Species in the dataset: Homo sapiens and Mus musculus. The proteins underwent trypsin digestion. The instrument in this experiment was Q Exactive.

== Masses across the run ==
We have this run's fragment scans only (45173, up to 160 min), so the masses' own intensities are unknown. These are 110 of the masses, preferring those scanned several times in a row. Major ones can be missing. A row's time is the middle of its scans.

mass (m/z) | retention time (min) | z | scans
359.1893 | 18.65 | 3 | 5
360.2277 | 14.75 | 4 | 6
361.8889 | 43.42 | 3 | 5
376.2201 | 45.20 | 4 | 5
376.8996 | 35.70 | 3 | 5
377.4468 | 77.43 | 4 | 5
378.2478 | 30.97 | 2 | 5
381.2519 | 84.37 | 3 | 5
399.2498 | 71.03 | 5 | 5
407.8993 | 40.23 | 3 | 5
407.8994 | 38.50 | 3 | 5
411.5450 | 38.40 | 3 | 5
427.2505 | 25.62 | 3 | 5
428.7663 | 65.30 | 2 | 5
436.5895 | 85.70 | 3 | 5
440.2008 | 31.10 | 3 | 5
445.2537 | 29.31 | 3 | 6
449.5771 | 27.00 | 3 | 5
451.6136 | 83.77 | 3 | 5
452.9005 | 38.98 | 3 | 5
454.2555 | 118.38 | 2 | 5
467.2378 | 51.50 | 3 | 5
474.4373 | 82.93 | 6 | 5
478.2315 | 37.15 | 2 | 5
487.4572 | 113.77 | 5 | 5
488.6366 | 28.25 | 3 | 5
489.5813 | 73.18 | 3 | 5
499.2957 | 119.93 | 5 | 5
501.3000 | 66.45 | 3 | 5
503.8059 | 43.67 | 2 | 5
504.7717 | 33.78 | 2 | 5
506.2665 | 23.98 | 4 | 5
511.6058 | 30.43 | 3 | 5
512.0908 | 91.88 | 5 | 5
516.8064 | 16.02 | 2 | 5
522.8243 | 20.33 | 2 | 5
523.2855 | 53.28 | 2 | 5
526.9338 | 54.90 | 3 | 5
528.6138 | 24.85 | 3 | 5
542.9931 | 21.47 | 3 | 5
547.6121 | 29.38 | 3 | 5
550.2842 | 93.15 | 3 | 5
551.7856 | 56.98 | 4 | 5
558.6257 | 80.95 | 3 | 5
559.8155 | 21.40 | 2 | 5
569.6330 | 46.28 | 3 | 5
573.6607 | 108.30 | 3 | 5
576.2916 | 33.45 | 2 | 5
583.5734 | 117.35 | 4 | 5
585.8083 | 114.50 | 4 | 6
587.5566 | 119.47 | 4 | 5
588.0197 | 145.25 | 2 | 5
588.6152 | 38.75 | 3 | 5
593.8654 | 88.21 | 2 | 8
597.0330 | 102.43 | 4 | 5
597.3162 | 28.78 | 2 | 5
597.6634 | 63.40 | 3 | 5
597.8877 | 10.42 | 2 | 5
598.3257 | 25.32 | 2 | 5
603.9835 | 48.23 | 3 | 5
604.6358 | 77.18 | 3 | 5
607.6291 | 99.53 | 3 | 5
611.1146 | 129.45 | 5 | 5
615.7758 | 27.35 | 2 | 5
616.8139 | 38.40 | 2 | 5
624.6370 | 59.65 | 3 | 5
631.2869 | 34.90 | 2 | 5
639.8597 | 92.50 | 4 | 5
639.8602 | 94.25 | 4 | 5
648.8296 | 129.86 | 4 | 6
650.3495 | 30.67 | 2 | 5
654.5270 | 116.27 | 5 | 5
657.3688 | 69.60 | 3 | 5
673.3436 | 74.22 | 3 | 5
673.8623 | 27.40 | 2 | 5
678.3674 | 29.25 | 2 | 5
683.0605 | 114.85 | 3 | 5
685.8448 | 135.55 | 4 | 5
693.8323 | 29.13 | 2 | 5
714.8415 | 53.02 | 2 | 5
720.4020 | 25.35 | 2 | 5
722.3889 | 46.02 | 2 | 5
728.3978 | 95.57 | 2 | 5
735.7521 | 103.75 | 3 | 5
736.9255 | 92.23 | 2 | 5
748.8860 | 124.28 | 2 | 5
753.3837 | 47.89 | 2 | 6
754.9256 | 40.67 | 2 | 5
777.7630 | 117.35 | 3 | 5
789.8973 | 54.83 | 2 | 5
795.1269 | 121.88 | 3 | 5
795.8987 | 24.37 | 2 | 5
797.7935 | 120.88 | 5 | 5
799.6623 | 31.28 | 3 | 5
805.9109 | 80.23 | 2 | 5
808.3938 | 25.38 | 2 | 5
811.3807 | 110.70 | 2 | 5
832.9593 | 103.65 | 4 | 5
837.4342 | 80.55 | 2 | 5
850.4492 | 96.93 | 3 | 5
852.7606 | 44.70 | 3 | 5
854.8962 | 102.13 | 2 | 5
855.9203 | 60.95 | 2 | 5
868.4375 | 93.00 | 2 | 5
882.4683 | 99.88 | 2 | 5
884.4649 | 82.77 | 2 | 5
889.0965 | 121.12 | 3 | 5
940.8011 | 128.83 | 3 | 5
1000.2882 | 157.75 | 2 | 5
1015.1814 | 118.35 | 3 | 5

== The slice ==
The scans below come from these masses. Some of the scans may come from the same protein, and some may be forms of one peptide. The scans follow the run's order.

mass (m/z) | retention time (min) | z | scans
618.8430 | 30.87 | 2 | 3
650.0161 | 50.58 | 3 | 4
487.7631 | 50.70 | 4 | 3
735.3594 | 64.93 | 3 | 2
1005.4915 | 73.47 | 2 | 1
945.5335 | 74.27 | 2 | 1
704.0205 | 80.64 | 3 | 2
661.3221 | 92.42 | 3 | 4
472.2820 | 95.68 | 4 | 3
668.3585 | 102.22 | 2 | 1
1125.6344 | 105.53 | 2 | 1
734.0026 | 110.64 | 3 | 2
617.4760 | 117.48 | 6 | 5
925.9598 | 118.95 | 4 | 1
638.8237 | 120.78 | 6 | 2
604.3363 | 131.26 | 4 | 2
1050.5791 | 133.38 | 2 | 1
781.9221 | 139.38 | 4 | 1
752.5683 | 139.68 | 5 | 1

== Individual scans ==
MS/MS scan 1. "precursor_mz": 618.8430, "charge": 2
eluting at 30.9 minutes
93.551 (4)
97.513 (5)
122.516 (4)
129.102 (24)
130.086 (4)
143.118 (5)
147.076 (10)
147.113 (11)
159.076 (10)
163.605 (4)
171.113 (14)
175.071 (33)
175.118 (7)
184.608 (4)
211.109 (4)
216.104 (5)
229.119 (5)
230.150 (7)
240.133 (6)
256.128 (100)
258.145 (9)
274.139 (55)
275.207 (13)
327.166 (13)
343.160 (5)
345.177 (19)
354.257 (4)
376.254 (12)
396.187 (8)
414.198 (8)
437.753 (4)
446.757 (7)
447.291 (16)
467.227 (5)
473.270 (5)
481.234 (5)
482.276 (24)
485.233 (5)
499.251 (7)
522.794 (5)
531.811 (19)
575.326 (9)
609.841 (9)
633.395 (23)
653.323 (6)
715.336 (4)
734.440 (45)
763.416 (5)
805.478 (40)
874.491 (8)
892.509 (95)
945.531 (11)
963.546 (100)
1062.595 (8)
Likeliest peptide: SSVASATSVATKK - 99%
Protein: Ornithine aminotransferase, mitochondrial (OAT, P04181)
Fragment assignments: y1-H2O at 129.102; y1-NH3 at 130.086; internal-VA-CO at 143.118; a2 at 147.076; y1 at 147.113; internal-AS at 159.076; internal-VA at 171.113; b2 at 175.071; internal-TK at 230.150; internal-SVA-H2O at 240.133; b3-H2O at 256.128; internal-SVA at 258.145; b3 at 274.139; y2 at 275.207; b4-H2O at 327.166; b4 at 345.177; y3 at 376.254; b5-H2O at 414.198; y9-H2O++ at 437.753; y9++ at 446.757; y4 at 447.291; y10-H2O++ at 473.270; y10++ at 482.276; b6-H2O at 485.233; y11++ at 531.811; y12++ at 575.326; precursor-H2O++ at 609.841; y6 at 633.395; y7 at 734.440; y8 at 805.478; y9-H2O at 874.491; y9 at 892.509; y10-H2O at 945.531; y10 at 963.546

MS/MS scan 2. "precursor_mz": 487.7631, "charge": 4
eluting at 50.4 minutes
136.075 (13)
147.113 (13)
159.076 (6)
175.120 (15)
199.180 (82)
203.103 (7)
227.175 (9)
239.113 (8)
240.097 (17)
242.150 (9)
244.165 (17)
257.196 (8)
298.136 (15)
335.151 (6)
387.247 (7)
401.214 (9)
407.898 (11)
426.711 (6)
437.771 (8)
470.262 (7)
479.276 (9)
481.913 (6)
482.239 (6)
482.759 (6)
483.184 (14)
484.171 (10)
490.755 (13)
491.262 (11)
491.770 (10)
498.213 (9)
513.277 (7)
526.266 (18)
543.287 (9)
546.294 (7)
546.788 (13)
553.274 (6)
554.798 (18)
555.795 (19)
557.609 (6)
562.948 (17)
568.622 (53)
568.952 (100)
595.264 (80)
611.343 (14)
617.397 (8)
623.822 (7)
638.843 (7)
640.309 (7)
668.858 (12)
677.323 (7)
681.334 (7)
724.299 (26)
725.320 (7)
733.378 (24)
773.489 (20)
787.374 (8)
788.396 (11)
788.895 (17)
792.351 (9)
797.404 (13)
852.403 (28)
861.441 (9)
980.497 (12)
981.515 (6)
Likeliest peptide: LIQQEDIKKKEPYC(cam)R - 99%
Protein: L-2-hydroxyglutarate dehydrogenase, mitochondrial (L2HGDH, Q9H9P8)
Fragment assignments: imm. Y at 136.075; y1 at 175.120; a2 at 199.180; b2 at 227.175; internal-IQ at 242.150; internal-KK at 257.196; y4++ at 298.136; y2 at 335.151; y9+++ at 407.898; y6++ at 426.711; y7-NH3++ at 482.239; y7++ at 490.755; y3 at 498.213; y8-NH3++ at 546.294; y8++ at 554.798; y4 at 595.264; y9++ at 611.343; y10++ at 668.858; y5 at 724.299; y11++ at 733.378; y12-H2O++ at 788.396; y12-NH3++ at 788.895; y12++ at 797.404; y6 at 852.403; y13++ at 861.441; y7 at 980.497

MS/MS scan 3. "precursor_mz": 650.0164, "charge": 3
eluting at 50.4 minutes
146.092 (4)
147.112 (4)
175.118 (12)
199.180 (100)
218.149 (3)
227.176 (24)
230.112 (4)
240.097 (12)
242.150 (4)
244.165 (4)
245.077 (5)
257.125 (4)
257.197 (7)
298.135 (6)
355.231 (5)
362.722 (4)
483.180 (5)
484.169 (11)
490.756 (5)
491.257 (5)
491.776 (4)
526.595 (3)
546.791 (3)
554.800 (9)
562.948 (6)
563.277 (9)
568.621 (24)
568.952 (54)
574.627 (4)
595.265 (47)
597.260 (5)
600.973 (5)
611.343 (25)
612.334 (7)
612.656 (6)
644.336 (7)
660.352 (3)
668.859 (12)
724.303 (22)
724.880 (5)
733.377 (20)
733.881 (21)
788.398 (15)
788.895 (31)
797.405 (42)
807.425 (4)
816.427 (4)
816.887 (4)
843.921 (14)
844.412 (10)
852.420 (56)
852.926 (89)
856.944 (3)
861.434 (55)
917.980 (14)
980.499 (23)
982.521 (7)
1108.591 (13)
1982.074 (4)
Same neutral mass as scan 2, at another charge and at about the same time. The peaks in common include that scan's y7, y7++, y8++, y9++, y10++, y11++, y12++ and y13++.
Likeliest peptide: LIQQEDIKKKEPYC(cam)R - 99%
Protein: L-2-hydroxyglutarate dehydrogenase, mitochondrial (L2HGDH, Q9H9P8)
Fragment assignments: y1 at 175.118; a2 at 199.180; b2 at 227.176; internal-IQ at 242.150; internal-ED at 245.077; internal-QQ at 257.125; internal-KK at 257.197; y4++ at 298.135; b3 at 355.231; y7++ at 490.756; y7++ 13C at 491.257; y8++ at 554.800; y13+++ at 574.627; y4 at 595.265; y9++ at 611.343; b5 at 612.334; precursor-NH3+++ at 644.336; y10++ at 668.859; y5 at 724.303; y11++ at 733.377; y11++ 13C at 733.881; y12-H2O++ at 788.398; y12-NH3++ at 788.895; y12++ at 797.405; y13-NH3++ at 852.926; y13++ at 861.434; y14++ at 917.980; y7 at 980.499; y8 at 1108.591

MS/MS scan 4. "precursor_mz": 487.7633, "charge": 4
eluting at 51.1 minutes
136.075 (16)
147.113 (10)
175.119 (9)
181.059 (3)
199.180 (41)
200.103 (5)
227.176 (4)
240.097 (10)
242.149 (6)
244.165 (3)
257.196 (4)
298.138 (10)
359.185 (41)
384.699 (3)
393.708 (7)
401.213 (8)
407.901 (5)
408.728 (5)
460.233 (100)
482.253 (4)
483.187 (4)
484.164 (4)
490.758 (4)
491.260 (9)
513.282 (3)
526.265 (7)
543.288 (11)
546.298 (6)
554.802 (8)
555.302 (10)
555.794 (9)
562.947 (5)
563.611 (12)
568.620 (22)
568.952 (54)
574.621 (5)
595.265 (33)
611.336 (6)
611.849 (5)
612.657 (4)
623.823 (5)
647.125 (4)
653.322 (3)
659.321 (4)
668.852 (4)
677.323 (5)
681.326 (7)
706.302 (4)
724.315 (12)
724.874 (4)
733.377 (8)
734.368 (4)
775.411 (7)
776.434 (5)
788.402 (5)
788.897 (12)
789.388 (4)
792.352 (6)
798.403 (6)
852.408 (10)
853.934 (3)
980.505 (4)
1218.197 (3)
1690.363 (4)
Same precursor as scan 2. Shared peaks include that scan's y6, y7, y7++, y8++, y9++, y9+++, y10++ and y11++.
Likeliest peptide: LIQQEDIKKKEPYC(cam)R - 99%
Protein: L-2-hydroxyglutarate dehydrogenase, mitochondrial (L2HGDH, Q9H9P8)
Fragment assignments: imm. Y at 136.075; y1 at 175.119; a2 at 199.180; b2 at 227.176; y4++ at 298.138; y9+++ at 407.901; y7++ at 490.758; y8-NH3++ at 546.298; y8++ at 554.802; y8++ 13C at 555.302; y13+++ at 574.621; y4 at 595.265; y9++ at 611.336; y10++ at 668.852; y5-H2O at 706.302; y5 at 724.315; y11-NH3++ at 724.874; y11++ at 733.377; y12-H2O++ at 788.402; y12-NH3++ at 788.897; y6 at 852.408; y7 at 980.505

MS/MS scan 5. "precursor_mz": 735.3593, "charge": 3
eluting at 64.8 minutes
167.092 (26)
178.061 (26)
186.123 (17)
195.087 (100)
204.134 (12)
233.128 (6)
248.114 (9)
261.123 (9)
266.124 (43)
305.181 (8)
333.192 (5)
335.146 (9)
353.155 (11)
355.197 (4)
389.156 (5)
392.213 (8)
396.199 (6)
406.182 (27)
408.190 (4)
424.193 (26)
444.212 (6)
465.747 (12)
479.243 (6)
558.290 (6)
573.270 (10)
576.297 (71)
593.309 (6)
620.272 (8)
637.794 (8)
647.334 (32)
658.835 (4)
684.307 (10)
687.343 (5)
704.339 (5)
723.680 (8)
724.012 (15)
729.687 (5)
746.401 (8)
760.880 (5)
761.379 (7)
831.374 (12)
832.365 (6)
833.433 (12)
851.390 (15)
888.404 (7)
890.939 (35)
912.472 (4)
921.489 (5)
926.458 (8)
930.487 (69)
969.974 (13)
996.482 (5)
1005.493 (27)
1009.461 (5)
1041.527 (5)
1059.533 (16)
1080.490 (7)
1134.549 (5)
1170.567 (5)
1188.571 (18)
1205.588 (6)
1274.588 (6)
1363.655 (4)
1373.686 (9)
Likeliest peptide: GHASAPYFGKEEPSVAPSSTGK - 99%
Protein: NADH dehydrogenase [ubiquinone] 1 alpha subcomplex assembly factor 2 (NDUFAF2, Q8N183)
Fragment assignments: a2 at 167.092; y2-H2O at 186.123; b2 at 195.087; y2 at 204.134; b3-H2O at 248.114; b6++ at 261.123; b3 at 266.124; y3 at 305.181; internal-FGK at 333.192; b4-H2O at 335.146; b4 at 353.155; internal-PSVA at 355.197; y4 at 392.213; a5 at 396.199; b5-H2O at 406.182; internal-PYF at 408.190; b5 at 424.193; y10++ at 465.747; y5 at 479.243; y6-H2O at 558.290; b11++ at 573.270; y6 at 576.297; internal-PYFGK at 593.309; b12++ at 637.794; y7 at 647.334; y13++ at 658.835; b7 at 684.307; y14++ at 687.343; precursor-NH3+++ at 729.687; y8 at 746.401; y15++ at 760.880; y15++ 13C at 761.379; b8 at 831.374; y9 at 833.433; b9 at 888.404; y17++ at 890.939; y10-H2O at 912.472; y18++ at 926.458; y10 at 930.487; y19++ at 969.974; y20-H2O++ at 996.482; y20++ at 1005.493; y11-H2O at 1041.527; y11 at 1059.533; y12-H2O at 1170.567; y12 at 1188.571; b12 at 1274.588; y14 at 1373.686

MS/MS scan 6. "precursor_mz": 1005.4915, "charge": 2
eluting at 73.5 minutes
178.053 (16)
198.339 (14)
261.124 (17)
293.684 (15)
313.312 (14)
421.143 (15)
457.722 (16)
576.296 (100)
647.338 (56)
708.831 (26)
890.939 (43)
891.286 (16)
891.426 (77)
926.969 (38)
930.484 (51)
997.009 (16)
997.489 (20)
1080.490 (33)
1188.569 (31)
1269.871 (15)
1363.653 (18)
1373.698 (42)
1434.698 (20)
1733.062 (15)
Compared with scan 5, the neutral mass is about 194.09 Da lighter. Shared peaks include that scan's y6, y7, y10, y12, y14 and y17++. Shifted by that mass: scan 5's b12 to 1080.490 (b10 here).
Likeliest peptide: ASAPYFGKEEPSVAPSSTGK - 90%
Protein: NADH dehydrogenase [ubiquinone] 1 alpha subcomplex assembly factor 2 (NDUFAF2, Q8N183)
Fragment assignments: internal-PY at 261.124; y6 at 576.296; y7 at 647.338; b14-H2O++ at 708.831; y17++ at 890.939; y10 at 930.484; b10 at 1080.490; y12 at 1188.569; b13 at 1363.653; y14 at 1373.698; b14 at 1434.698

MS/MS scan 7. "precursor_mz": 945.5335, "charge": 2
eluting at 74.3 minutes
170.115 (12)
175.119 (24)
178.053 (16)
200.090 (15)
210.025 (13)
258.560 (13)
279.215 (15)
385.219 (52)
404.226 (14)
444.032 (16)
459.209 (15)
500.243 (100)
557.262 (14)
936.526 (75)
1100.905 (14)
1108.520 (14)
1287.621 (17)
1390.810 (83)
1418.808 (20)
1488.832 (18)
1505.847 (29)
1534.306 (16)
Likeliest peptide: LRDN(deam)GLLAKPTHGDIIR - 65%; alternatively other - 35%
Protein: Ornithine aminotransferase, mitochondrial (OAT, P04181), if the peptide is right
Fragment assignments: y1 at 175.119; b3 at 385.219; b4 at 500.243; b5 at 557.262; precursor-H2O++ at 936.526; y13 at 1390.810; y14-NH3 at 1488.832; y14 at 1505.847

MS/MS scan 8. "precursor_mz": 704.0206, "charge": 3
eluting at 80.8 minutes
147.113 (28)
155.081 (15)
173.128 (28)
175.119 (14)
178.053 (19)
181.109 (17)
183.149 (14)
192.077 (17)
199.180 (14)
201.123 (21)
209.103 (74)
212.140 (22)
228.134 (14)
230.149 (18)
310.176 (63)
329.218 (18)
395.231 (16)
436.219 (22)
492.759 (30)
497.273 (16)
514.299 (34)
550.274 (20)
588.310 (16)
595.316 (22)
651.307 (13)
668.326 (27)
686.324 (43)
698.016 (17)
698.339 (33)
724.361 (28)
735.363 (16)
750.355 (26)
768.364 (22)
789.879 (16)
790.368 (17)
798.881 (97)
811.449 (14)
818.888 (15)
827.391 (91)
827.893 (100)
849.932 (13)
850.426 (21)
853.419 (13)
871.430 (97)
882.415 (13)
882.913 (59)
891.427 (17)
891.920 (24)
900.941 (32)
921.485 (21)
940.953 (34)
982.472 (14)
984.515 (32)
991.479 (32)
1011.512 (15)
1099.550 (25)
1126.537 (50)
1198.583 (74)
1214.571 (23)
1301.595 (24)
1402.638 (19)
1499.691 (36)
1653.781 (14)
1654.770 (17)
Likeliest peptide: KTVQGPPTSDDIFEREYK - 99%
Protein: Ornithine aminotransferase, mitochondrial (OAT, P04181)
Fragment assignments: y1 at 147.113; internal-GP at 155.081; internal-TV-CO at 173.128; internal-TV at 201.123; b2-H2O at 212.140; internal-VQ at 228.134; b2 at 230.149; y2 at 310.176; b3 at 329.218; y6++ at 436.219; y7++ at 492.759; b5-NH3 at 497.273; b5 at 514.299; y8++ at 550.274; y4 at 595.316; y10++ at 651.307; precursor-H2O+++ at 698.016; precursor-NH3+++ at 698.339; y5 at 724.361; y12++ at 750.355; y13-H2O++ at 789.879; y13-NH3++ at 790.368; y13++ at 798.881; y14++ at 827.391; y14++ 13C at 827.893; y6-H2O at 853.419; y6 at 871.430; y15-H2O++ at 882.415; y15-NH3++ at 882.913; y15++ at 891.427; b16++ at 900.941; y16++ at 940.953; b17++ at 982.472; y7 at 984.515; y17++ at 991.479; b10 at 1011.512; y8 at 1099.550; b11 at 1126.537; y9 at 1214.571; y10 at 1301.595; y11 at 1402.638; y12 at 1499.691; y14 at 1653.781

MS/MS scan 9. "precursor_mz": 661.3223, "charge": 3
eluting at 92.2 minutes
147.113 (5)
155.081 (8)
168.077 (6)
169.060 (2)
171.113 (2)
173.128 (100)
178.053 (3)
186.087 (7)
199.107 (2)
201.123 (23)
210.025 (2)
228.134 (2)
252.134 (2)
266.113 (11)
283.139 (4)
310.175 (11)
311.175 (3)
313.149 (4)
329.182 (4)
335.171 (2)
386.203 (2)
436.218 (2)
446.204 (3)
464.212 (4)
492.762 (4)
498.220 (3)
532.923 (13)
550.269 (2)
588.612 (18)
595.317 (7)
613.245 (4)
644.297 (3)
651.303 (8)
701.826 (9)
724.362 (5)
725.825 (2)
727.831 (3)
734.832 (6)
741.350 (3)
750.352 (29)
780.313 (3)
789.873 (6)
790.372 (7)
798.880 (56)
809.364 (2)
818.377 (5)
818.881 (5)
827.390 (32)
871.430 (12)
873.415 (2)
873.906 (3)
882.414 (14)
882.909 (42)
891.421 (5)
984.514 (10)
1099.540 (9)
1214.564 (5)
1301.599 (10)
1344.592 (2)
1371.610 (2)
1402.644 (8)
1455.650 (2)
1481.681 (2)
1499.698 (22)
Relative to scan 8, this peptide measures about 128.09 Da lighter. Recurring here: scan 8's y10, y10++, y11, y12, y12++, y13++, y14++ and y15++. Shifted by that mass: that scan's b3 to 201.123 (b2 here), b5 to 386.203 (b4 here).
Likeliest peptide: TVQGPPTSDDIFEREYK - 99%
Protein: Ornithine aminotransferase, mitochondrial (OAT, P04181)
Fragment assignments: y1 at 147.113; internal-GP at 155.081; internal-PT-CO at 171.113; a2 at 173.128; internal-QG at 186.087; internal-PT at 199.107; b2 at 201.123; internal-VQ at 228.134; internal-GPP at 252.134; internal-QGP at 283.139; y2 at 310.175; b3 at 329.182; b4 at 386.203; y6++ at 436.218; y7++ at 492.762; internal-PPTSD at 498.220; y8++ at 550.269; y4 at 595.317; internal-PPTSDD at 613.245; y10++ at 651.303; y11++ at 701.826; y5 at 724.362; y12-H2O++ at 741.350; y12++ at 750.352; y13-H2O++ at 789.873; y13-NH3++ at 790.372; y13++ at 798.880; y14-H2O++ at 818.377; y14-NH3++ at 818.881; y14++ at 827.390; y6 at 871.430; y15-H2O++ at 882.414; y15-NH3++ at 882.909; y15++ at 891.421; y7 at 984.514; y8 at 1099.540; y9 at 1214.564; y10 at 1301.599; y11 at 1402.644; y12-H2O at 1481.681; y12 at 1499.698

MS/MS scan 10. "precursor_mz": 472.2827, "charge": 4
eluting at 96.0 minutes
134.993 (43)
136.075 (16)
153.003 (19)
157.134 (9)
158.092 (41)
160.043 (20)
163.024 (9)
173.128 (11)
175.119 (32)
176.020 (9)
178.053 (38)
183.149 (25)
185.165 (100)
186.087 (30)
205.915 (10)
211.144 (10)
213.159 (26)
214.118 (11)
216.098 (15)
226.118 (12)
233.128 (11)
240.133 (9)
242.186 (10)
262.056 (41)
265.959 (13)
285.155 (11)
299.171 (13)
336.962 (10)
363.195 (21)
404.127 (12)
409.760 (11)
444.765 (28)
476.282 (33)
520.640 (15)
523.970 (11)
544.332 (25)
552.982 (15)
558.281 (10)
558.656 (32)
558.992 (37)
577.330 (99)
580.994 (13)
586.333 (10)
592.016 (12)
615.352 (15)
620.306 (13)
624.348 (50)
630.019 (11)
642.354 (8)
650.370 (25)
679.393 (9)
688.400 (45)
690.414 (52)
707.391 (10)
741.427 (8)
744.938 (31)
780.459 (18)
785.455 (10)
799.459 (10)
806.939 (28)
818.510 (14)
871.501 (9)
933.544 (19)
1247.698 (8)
Likeliest peptide: IVNALKSQVDKLTLTSR - 99%
Protein: Ornithine aminotransferase, mitochondrial (OAT, P04181)
Fragment assignments: y1-NH3 at 158.092; y1 at 175.119; a2 at 185.165; internal-NA at 186.087; b2 at 213.159; internal-VN at 214.118; internal-SQ at 216.098; internal-LK at 242.186; internal-VNA at 285.155; internal-NAL at 299.171; y3 at 363.195; y7++ at 409.760; y4 at 476.282; y14+++ at 520.640; y15+++ at 558.656; y15+++ 13C at 558.992; y5 at 577.330; y11-H2O++ at 615.352; y11++ at 624.348; y12-H2O++ at 679.393; y12++ at 688.400; y6 at 690.414; y13++ at 744.938; y14++ at 780.459; y7 at 818.510; y8 at 933.544; y11 at 1247.698

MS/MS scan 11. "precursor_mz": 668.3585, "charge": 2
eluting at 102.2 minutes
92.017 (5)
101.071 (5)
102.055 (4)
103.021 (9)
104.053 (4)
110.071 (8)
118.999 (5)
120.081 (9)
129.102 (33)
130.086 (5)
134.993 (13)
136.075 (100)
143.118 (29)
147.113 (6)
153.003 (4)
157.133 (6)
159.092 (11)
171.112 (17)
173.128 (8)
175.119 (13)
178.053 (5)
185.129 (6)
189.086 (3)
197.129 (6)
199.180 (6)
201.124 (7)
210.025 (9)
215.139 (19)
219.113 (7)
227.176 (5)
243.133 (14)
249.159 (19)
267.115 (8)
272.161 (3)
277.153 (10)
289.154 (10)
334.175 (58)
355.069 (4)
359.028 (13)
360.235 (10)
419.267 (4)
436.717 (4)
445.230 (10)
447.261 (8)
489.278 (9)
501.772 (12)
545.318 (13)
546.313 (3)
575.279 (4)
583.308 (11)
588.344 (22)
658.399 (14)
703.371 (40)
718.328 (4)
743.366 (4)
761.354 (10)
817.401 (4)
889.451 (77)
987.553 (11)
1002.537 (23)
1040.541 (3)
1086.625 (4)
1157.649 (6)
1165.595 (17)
Likeliest peptide: GIYLWDVEGRK - 99%
Protein: Ornithine aminotransferase, mitochondrial (OAT, P04181)
Fragment assignments: imm. E at 102.055; y1-H2O at 129.102; y1-NH3 at 130.086; imm. Y at 136.075; a2 at 143.118; y1 at 147.113; imm. W at 159.092; b2 at 171.112; internal-IY-CO at 249.159; internal-IY at 277.153; b3 at 334.175; y3 at 360.235; a4 at 419.267; y7-NH3++ at 436.717; y7++ at 445.230; b4 at 447.261; y4 at 489.278; y8++ at 501.772; y9++ at 583.308; y5 at 588.344; y6 at 703.371; y7 at 889.451; y8 at 1002.537; y9 at 1165.595

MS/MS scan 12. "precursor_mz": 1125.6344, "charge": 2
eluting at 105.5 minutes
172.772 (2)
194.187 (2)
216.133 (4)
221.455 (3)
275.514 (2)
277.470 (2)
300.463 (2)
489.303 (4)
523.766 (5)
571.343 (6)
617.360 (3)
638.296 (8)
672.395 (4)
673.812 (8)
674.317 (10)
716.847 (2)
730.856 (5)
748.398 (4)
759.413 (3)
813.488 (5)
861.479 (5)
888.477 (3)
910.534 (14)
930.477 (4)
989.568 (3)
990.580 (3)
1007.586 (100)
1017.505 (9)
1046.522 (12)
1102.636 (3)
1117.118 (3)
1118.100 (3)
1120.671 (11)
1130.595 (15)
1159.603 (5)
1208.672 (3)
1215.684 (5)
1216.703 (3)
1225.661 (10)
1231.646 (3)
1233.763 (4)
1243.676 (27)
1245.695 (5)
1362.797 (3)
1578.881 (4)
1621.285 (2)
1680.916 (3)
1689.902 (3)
Likeliest peptide: LLSKETSEELLPPPVQTQIK - 99%
Protein: NADH dehydrogenase [ubiquinone] 1 alpha subcomplex assembly factor 2 (NDUFAF2, Q8N183)
Fragment assignments: internal-SK at 216.133; y4 at 489.303; b5 at 571.343; y5 at 617.360; b6 at 672.395; b7 at 759.413; y7 at 813.488; b8 at 888.477; y8 at 910.534; y9-H2O at 989.568; y9-H2O 13C at 990.580; y9 at 1007.586; b9 at 1017.505; precursor-NH3++ at 1117.118; y10 at 1120.671; b10 at 1130.595; a11 at 1215.684; b11-H2O at 1225.661; y11 at 1233.763; b11 at 1243.676; y12 at 1362.797; y14 at 1578.881

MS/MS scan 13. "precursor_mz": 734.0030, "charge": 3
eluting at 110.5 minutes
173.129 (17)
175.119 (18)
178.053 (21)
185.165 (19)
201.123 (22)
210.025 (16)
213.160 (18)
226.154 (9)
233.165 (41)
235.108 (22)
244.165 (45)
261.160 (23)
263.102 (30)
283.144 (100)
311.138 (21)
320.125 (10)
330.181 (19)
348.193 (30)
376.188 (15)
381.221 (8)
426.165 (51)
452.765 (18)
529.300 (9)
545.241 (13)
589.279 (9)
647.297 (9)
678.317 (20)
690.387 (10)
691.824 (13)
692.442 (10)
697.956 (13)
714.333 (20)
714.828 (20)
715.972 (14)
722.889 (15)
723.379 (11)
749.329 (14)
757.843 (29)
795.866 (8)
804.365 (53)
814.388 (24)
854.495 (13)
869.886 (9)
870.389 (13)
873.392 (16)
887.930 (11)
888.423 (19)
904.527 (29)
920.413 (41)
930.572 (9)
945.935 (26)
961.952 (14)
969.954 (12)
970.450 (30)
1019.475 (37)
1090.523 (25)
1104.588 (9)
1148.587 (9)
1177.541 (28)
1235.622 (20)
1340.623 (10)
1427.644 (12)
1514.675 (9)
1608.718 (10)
Likeliest peptide: YFDFLSSYSAVNQGHCHPK - 99%
Protein: Ornithine aminotransferase, mitochondrial (OAT, P04181)
Fragment assignments: y2-H2O at 226.154; y2 at 244.165; a2 at 283.144; b2 at 311.138; internal-FLS-H2O at 330.181; internal-FLS at 348.193; internal-DFL at 376.188; y3 at 381.221; b3 at 426.165; y11++ at 589.279; y6 at 678.317; y13++ at 714.333; y13++ 13C at 714.828; y14-NH3++ at 749.329; y14++ at 757.843; y15++ at 814.388; y16++ at 887.930; y16++ 13C at 888.423; y8 at 920.413; y9 at 1019.475; y10 at 1090.523; y11 at 1177.541; y12 at 1340.623; y13 at 1427.644; y14 at 1514.675

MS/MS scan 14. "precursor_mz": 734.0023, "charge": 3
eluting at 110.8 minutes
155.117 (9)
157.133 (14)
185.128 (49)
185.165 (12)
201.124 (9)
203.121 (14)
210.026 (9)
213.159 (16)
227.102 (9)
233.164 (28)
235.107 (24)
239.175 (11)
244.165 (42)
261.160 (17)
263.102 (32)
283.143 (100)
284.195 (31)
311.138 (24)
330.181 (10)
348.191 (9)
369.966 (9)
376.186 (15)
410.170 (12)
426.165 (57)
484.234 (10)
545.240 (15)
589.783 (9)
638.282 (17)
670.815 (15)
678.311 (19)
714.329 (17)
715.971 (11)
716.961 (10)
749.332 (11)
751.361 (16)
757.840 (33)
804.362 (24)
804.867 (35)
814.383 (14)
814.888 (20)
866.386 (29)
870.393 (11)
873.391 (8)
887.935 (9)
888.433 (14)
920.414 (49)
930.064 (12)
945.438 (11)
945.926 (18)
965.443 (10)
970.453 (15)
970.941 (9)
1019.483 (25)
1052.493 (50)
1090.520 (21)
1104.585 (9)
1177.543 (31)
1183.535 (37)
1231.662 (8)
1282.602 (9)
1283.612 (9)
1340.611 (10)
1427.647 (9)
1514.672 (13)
The same precursor as scan 13 and at about the same time. Shared peaks include scan 13's y10, y11, y12, y13, y13++, y14, y14++ and y15++.
Likeliest peptide: YFDFLSSYSAVNQGHCHPK - 99%
Protein: Ornithine aminotransferase, mitochondrial (OAT, P04181)
Fragment assignments: internal-LS at 201.124; internal-FL-CO at 233.164; internal-FD-CO at 235.107; y2 at 244.165; internal-FL at 261.160; internal-FD at 263.102; a2 at 283.143; b2 at 311.138; internal-FLS-H2O at 330.181; internal-FLS at 348.191; internal-DFL at 376.186; internal-FDF at 410.170; b3 at 426.165; y4 at 484.234; y12++ at 670.815; y6 at 678.311; y13++ at 714.329; y14-NH3++ at 749.332; y14++ at 757.840; y15++ at 814.383; y15++ 13C at 814.888; y8 at 920.414; y17++ at 945.438; y9 at 1019.483; y10 at 1090.520; y11 at 1177.543; y12 at 1340.611; y13 at 1427.647; y14 at 1514.672

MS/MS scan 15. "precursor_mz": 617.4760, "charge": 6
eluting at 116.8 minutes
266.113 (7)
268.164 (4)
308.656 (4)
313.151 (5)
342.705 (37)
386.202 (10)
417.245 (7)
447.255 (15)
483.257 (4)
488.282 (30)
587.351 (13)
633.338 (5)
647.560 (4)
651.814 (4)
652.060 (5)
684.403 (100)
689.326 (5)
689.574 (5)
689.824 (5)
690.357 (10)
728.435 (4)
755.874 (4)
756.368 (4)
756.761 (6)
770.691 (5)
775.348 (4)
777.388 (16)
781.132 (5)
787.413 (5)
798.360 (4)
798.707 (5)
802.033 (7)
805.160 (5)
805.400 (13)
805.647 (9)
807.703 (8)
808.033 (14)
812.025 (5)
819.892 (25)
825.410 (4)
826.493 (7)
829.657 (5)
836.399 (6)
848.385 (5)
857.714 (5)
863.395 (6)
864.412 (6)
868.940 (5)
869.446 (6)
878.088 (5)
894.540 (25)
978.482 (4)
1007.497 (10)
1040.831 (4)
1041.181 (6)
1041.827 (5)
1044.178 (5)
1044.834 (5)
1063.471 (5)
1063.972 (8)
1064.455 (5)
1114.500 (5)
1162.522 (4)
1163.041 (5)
Likeliest peptide: TVQGPPTSDDIFEREYKYGAHNYHPLPVALER - 90%
Protein: Ornithine aminotransferase, mitochondrial (OAT, P04181)
Fragment assignments: internal-PVA at 268.164; y6++ at 342.705; b4 at 386.202; y3 at 417.245; b5 at 483.257; y4 at 488.282; y5 at 587.351; y6 at 684.403; y14++ at 787.413; y15++ at 868.940; y15++ 13C at 869.446; y8 at 894.540

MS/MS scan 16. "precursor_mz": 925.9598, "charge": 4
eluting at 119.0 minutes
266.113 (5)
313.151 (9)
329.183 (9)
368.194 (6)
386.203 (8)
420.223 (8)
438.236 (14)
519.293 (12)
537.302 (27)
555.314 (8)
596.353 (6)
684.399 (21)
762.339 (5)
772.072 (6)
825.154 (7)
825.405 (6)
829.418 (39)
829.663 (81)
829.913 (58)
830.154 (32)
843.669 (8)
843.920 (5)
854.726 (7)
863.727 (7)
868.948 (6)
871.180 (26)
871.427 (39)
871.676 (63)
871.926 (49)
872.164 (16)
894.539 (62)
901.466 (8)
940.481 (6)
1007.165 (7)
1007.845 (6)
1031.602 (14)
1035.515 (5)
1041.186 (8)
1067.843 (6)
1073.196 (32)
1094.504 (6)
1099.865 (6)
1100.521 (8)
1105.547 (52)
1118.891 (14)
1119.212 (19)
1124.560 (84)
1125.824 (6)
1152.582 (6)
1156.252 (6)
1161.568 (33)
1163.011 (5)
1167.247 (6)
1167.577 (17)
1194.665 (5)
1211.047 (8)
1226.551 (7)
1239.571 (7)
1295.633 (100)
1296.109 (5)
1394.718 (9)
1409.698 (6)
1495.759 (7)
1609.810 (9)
Likeliest peptide: TVQGPPTSDDIFEREYKYGAHNYHPLPVALER with an M+1 precursor - 30%; alternatively TVQGPPTSDDIFEREYKYGAHN(deam)YHPLPVALER - 5%; alternatively other - 65%
Protein: Ornithine aminotransferase, mitochondrial (OAT, P04181), if the peptide is right
Fragment assignments, assuming the first: b3 at 329.183; b4-H2O at 368.194; b4 at 386.203; internal-KYGA at 420.223; y6 at 684.399; y29++++ at 843.669; y29++++ 13C at 843.920; y15++ at 868.948; y8 at 894.539; y22+++ at 901.466; y25+++ at 1007.165; y9 at 1031.602; y27+++ at 1073.196; b11-NH3 at 1094.504; y28+++ at 1105.547; y29+++ at 1124.560; y30+++ at 1167.247; y30+++ 13C at 1167.577; y10 at 1194.665

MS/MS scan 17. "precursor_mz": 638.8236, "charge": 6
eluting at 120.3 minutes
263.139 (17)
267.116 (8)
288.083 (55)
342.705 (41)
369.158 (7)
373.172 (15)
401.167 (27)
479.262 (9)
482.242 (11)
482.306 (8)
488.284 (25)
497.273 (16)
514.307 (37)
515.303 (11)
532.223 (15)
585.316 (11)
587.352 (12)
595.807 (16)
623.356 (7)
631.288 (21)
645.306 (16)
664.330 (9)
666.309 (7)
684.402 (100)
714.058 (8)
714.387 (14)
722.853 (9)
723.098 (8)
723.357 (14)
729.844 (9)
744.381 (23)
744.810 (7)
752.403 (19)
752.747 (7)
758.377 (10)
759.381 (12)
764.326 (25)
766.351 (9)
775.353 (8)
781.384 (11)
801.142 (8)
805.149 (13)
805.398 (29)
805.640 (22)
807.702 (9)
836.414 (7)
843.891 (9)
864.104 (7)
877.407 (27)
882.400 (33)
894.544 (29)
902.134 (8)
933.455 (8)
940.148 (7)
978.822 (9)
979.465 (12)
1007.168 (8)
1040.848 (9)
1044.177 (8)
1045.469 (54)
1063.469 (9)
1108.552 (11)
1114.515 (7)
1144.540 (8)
Relative to scan 15, this peptide measures about 128.09 Da heavier. Recurring here: that scan's y4, y5, y6, y6++ and y8.
Likeliest peptide: KTVQGPPTSDDIFEREYKYGAHNYHPLPVALER - 90%
Protein: Ornithine aminotransferase, mitochondrial (OAT, P04181)
Fragment assignments: y6++ at 342.705; internal-PTSD at 401.167; y4 at 488.284; b5-NH3 at 497.273; b5 at 514.307; y5 at 587.352; y6 at 684.402; y12-H2O++ at 714.387; b14++ at 758.377; b15++ at 836.414; y8 at 894.544; y25+++ at 1007.168; y26+++ at 1040.848

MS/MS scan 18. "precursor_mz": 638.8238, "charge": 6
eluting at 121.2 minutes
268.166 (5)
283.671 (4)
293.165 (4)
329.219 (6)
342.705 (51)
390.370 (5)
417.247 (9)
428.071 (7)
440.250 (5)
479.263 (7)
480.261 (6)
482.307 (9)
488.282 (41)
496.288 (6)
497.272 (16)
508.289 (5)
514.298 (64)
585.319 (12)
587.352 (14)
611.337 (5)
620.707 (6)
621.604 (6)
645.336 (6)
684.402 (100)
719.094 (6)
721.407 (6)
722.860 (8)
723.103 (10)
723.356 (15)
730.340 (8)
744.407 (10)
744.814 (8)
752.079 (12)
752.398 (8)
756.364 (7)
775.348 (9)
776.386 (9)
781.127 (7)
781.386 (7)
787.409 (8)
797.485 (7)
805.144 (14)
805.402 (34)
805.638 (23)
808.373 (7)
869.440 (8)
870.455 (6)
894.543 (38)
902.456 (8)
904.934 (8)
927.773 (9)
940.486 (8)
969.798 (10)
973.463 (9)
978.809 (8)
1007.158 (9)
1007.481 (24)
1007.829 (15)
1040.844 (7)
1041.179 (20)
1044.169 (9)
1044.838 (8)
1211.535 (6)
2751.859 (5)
The same precursor as scan 17. Shared peaks include scan 17's b5, y4, y5, y6, y6++, y8, y25+++ and y26+++.
Likeliest peptide: KTVQGPPTSDDIFEREYKYGAHNYHPLPVALER - 90%
Protein: Ornithine aminotransferase, mitochondrial (OAT, P04181)
Fragment assignments: internal-PVA at 268.166; b3 at 329.219; y6++ at 342.705; y3 at 417.247; b4-NH3 at 440.250; y4 at 488.282; b5-H2O at 496.288; b5-NH3 at 497.272; b5 at 514.298; y5 at 587.352; y6 at 684.402; y14++ at 787.409; y7 at 797.485; y8 at 894.543; b17-H2O++ at 973.463; b25+++ at 978.809; y25+++ at 1007.158; y26+++ at 1040.844; y26+++ 13C at 1041.179

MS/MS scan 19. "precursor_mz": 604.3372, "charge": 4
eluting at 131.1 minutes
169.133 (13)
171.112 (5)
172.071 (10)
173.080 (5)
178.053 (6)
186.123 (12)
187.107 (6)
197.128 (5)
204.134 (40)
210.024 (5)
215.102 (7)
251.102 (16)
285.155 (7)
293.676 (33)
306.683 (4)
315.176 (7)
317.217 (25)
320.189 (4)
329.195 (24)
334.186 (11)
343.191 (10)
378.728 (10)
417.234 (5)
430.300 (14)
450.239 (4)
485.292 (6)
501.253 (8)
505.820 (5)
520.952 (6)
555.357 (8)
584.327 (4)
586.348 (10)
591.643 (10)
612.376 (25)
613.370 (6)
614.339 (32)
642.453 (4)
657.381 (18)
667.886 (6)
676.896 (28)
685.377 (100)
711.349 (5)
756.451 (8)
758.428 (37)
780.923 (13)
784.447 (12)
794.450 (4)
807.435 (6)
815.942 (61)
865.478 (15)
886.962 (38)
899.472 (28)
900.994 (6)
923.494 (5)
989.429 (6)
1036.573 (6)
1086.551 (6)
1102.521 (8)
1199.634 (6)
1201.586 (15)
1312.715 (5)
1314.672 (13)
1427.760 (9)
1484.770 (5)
Likeliest peptide: TGRWLAVDYENVRPDIVLLGK - 99%
Protein: Ornithine aminotransferase, mitochondrial (OAT, P04181)
Fragment assignments: internal-AV at 171.112; y2-H2O at 186.123; y2-NH3 at 187.107; y2 at 204.134; internal-VD at 215.102; b3 at 315.176; y3 at 317.217; b6-H2O++ at 334.186; b6++ at 343.191; y4 at 430.300; b8++ at 450.239; b4 at 501.253; y9++ at 505.820; y10++ at 555.357; a5 at 586.348; y11++ at 612.376; b5 at 614.339; y6 at 642.453; a6 at 657.381; y12-H2O++ at 667.886; y12++ at 676.896; b6 at 685.377; a7 at 756.451; y13++ at 758.428; b7 at 784.447; y14-NH3++ at 807.435; y14++ at 815.942; y15++ at 865.478; b8 at 899.472; y16++ at 900.994

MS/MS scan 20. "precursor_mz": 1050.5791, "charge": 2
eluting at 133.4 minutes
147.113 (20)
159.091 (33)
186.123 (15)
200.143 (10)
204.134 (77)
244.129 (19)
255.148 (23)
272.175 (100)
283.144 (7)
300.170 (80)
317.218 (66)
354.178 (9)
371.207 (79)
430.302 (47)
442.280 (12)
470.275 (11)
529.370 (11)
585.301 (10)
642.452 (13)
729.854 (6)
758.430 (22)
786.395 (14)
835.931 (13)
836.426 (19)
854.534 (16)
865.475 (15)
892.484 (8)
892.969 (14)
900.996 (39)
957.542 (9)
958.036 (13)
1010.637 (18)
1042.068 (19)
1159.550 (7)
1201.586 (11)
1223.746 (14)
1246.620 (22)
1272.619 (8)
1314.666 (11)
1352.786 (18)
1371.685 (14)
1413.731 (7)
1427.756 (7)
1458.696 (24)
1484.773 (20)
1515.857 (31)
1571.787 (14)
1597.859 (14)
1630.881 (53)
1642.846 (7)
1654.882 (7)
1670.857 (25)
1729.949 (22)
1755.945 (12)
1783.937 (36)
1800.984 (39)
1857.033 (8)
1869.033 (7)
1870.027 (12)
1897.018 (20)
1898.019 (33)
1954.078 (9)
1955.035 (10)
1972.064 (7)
Relative to scan 19, the neutral mass is about 314.18 Da lighter. The peaks in common include that scan's y2, y3, y4, y6, y13++, y15++ and y16++. Shifted by that mass: that scan's b5 to 300.170 (b2 here), b6 to 371.207 (b3 here), b7 to 470.275 (b4 here), b8 to 585.301 (b5 here).
Likeliest peptide: WLAVDYENVRPDIVLLGK - 99%
Protein: Ornithine aminotransferase, mitochondrial (OAT, P04181)
Fragment assignments: y1 at 147.113; imm. W at 159.091; y2-H2O at 186.123; y2 at 204.134; a2 at 272.175; b2 at 300.170; y3 at 317.218; b3 at 371.207; y4 at 430.302; a4 at 442.280; b4 at 470.275; y5 at 529.370; b5 at 585.301; y6 at 642.452; b12++ at 729.854; y13++ at 758.430; b13++ at 786.395; b14++ at 835.931; b14++ 13C at 836.426; y8 at 854.534; y15++ at 865.475; y16++ at 900.996; y17++ at 957.542; y17++ 13C at 958.036; y9 at 1010.637; precursor-NH3++ at 1042.068; y11 at 1223.746; b10 at 1246.620; y12 at 1352.786; b12 at 1458.696; y13 at 1515.857; b13 at 1571.787; y14 at 1630.881; b14 at 1670.857; y15 at 1729.949; a15 at 1755.945; b15 at 1783.937; y16 at 1800.984; a16 at 1869.033; a16 13C at 1870.027; b16 at 1897.018; b16 13C at 1898.019

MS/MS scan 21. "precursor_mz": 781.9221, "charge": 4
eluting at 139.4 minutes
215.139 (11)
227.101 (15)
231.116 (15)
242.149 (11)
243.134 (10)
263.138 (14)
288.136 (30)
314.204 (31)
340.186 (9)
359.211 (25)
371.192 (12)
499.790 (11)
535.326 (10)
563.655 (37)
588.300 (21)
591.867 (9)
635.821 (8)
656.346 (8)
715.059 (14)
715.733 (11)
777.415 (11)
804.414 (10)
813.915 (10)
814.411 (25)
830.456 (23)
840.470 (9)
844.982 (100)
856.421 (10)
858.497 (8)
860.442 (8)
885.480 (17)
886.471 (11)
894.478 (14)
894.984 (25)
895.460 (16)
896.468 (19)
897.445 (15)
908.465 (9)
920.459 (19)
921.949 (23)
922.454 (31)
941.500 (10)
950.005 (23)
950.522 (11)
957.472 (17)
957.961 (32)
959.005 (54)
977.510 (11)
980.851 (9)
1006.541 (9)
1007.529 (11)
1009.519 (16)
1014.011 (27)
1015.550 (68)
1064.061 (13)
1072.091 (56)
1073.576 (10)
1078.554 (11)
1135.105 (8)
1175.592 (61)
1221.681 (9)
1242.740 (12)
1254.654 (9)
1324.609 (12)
Likeliest peptide: no confident match

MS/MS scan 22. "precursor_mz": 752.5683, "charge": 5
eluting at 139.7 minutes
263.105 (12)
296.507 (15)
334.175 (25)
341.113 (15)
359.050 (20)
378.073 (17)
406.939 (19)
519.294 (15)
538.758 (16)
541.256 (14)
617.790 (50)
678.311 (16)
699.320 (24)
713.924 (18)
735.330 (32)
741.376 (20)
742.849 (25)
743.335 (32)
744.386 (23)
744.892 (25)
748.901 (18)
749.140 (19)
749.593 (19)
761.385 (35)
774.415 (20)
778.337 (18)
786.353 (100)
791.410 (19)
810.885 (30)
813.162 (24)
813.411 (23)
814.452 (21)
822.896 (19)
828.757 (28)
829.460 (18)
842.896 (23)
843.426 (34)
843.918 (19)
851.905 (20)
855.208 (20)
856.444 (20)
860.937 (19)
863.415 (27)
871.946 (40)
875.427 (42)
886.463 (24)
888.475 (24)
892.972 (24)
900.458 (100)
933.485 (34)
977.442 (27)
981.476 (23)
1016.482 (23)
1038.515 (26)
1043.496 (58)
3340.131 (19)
Likeliest peptide: GKGIYLWDVEGRKYFDFLSSYSAVNQGHC(cam)HPK - 90%
Protein: Ornithine aminotransferase, mitochondrial (OAT, P04181)
Fragment assignments: internal-GIY at 334.175; b5 at 519.294; y9++ at 538.758; y4 at 541.256; y11++ at 617.790; y5 at 678.311; y12++ at 699.320; y6 at 735.330; y13++ at 742.849; y14++ at 786.353; y15++ at 842.896; b8 at 933.485; y8 at 977.442

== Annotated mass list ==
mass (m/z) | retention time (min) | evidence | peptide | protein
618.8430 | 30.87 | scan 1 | SSVASATSVATKK | OAT
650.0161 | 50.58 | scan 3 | LIQQEDIKKKEPYC(cam)R | L2HGDH
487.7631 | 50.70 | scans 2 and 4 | LIQQEDIKKKEPYC(cam)R | L2HGDH
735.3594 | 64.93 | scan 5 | GHASAPYFGKEEPSVAPSSTGK | NDUFAF2
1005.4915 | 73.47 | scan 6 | ASAPYFGKEEPSVAPSSTGK | NDUFAF2
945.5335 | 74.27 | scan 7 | LRDN(deam)GLLAKPTHGDIIR (uncertain) | OAT, if the peptide is right
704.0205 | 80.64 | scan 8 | KTVQGPPTSDDIFEREYK | OAT
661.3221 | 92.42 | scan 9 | TVQGPPTSDDIFEREYK | OAT
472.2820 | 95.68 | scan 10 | IVNALKSQVDKLTLTSR | OAT
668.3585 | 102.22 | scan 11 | GIYLWDVEGRK | OAT
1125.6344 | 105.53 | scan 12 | LLSKETSEELLPPPVQTQIK | NDUFAF2
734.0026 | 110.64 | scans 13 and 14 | YFDFLSSYSAVNQGHCHPK | OAT
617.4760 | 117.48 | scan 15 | TVQGPPTSDDIFEREYKYGAHNYHPLPVALER | OAT
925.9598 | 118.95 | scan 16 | TVQGPPTSDDIFEREYKYGAHNYHPLPVALER with an M+1 precursor (only a guess) | OAT, if the peptide is right
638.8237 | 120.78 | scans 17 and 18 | KTVQGPPTSDDIFEREYKYGAHNYHPLPVALER | OAT
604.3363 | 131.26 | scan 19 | TGRWLAVDYENVRPDIVLLGK | OAT
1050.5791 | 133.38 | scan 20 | WLAVDYENVRPDIVLLGK | OAT
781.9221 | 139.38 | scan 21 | no label | -
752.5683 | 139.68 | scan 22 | GKGIYLWDVEGRKYFDFLSSYSAVNQGHC(cam)HPK | OAT

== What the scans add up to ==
- Scans 1, 8, 9, 10, 11, 13, 14, 15, 17, 18, 19, 20 and 22: 11 peptides of Ornithine aminotransferase, mitochondrial (OAT, P04181). These scans cover residues 20-113 and 272-292 of its 439 residues. Scans 7 and 16 may belong here too.
- Scans 5, 6 and 12: 3 peptides of NADH dehydrogenase [ubiquinone] 1 alpha subcomplex assembly factor 2 (NDUFAF2, Q8N183). These scans cover residues 111-152 of its 169 residues.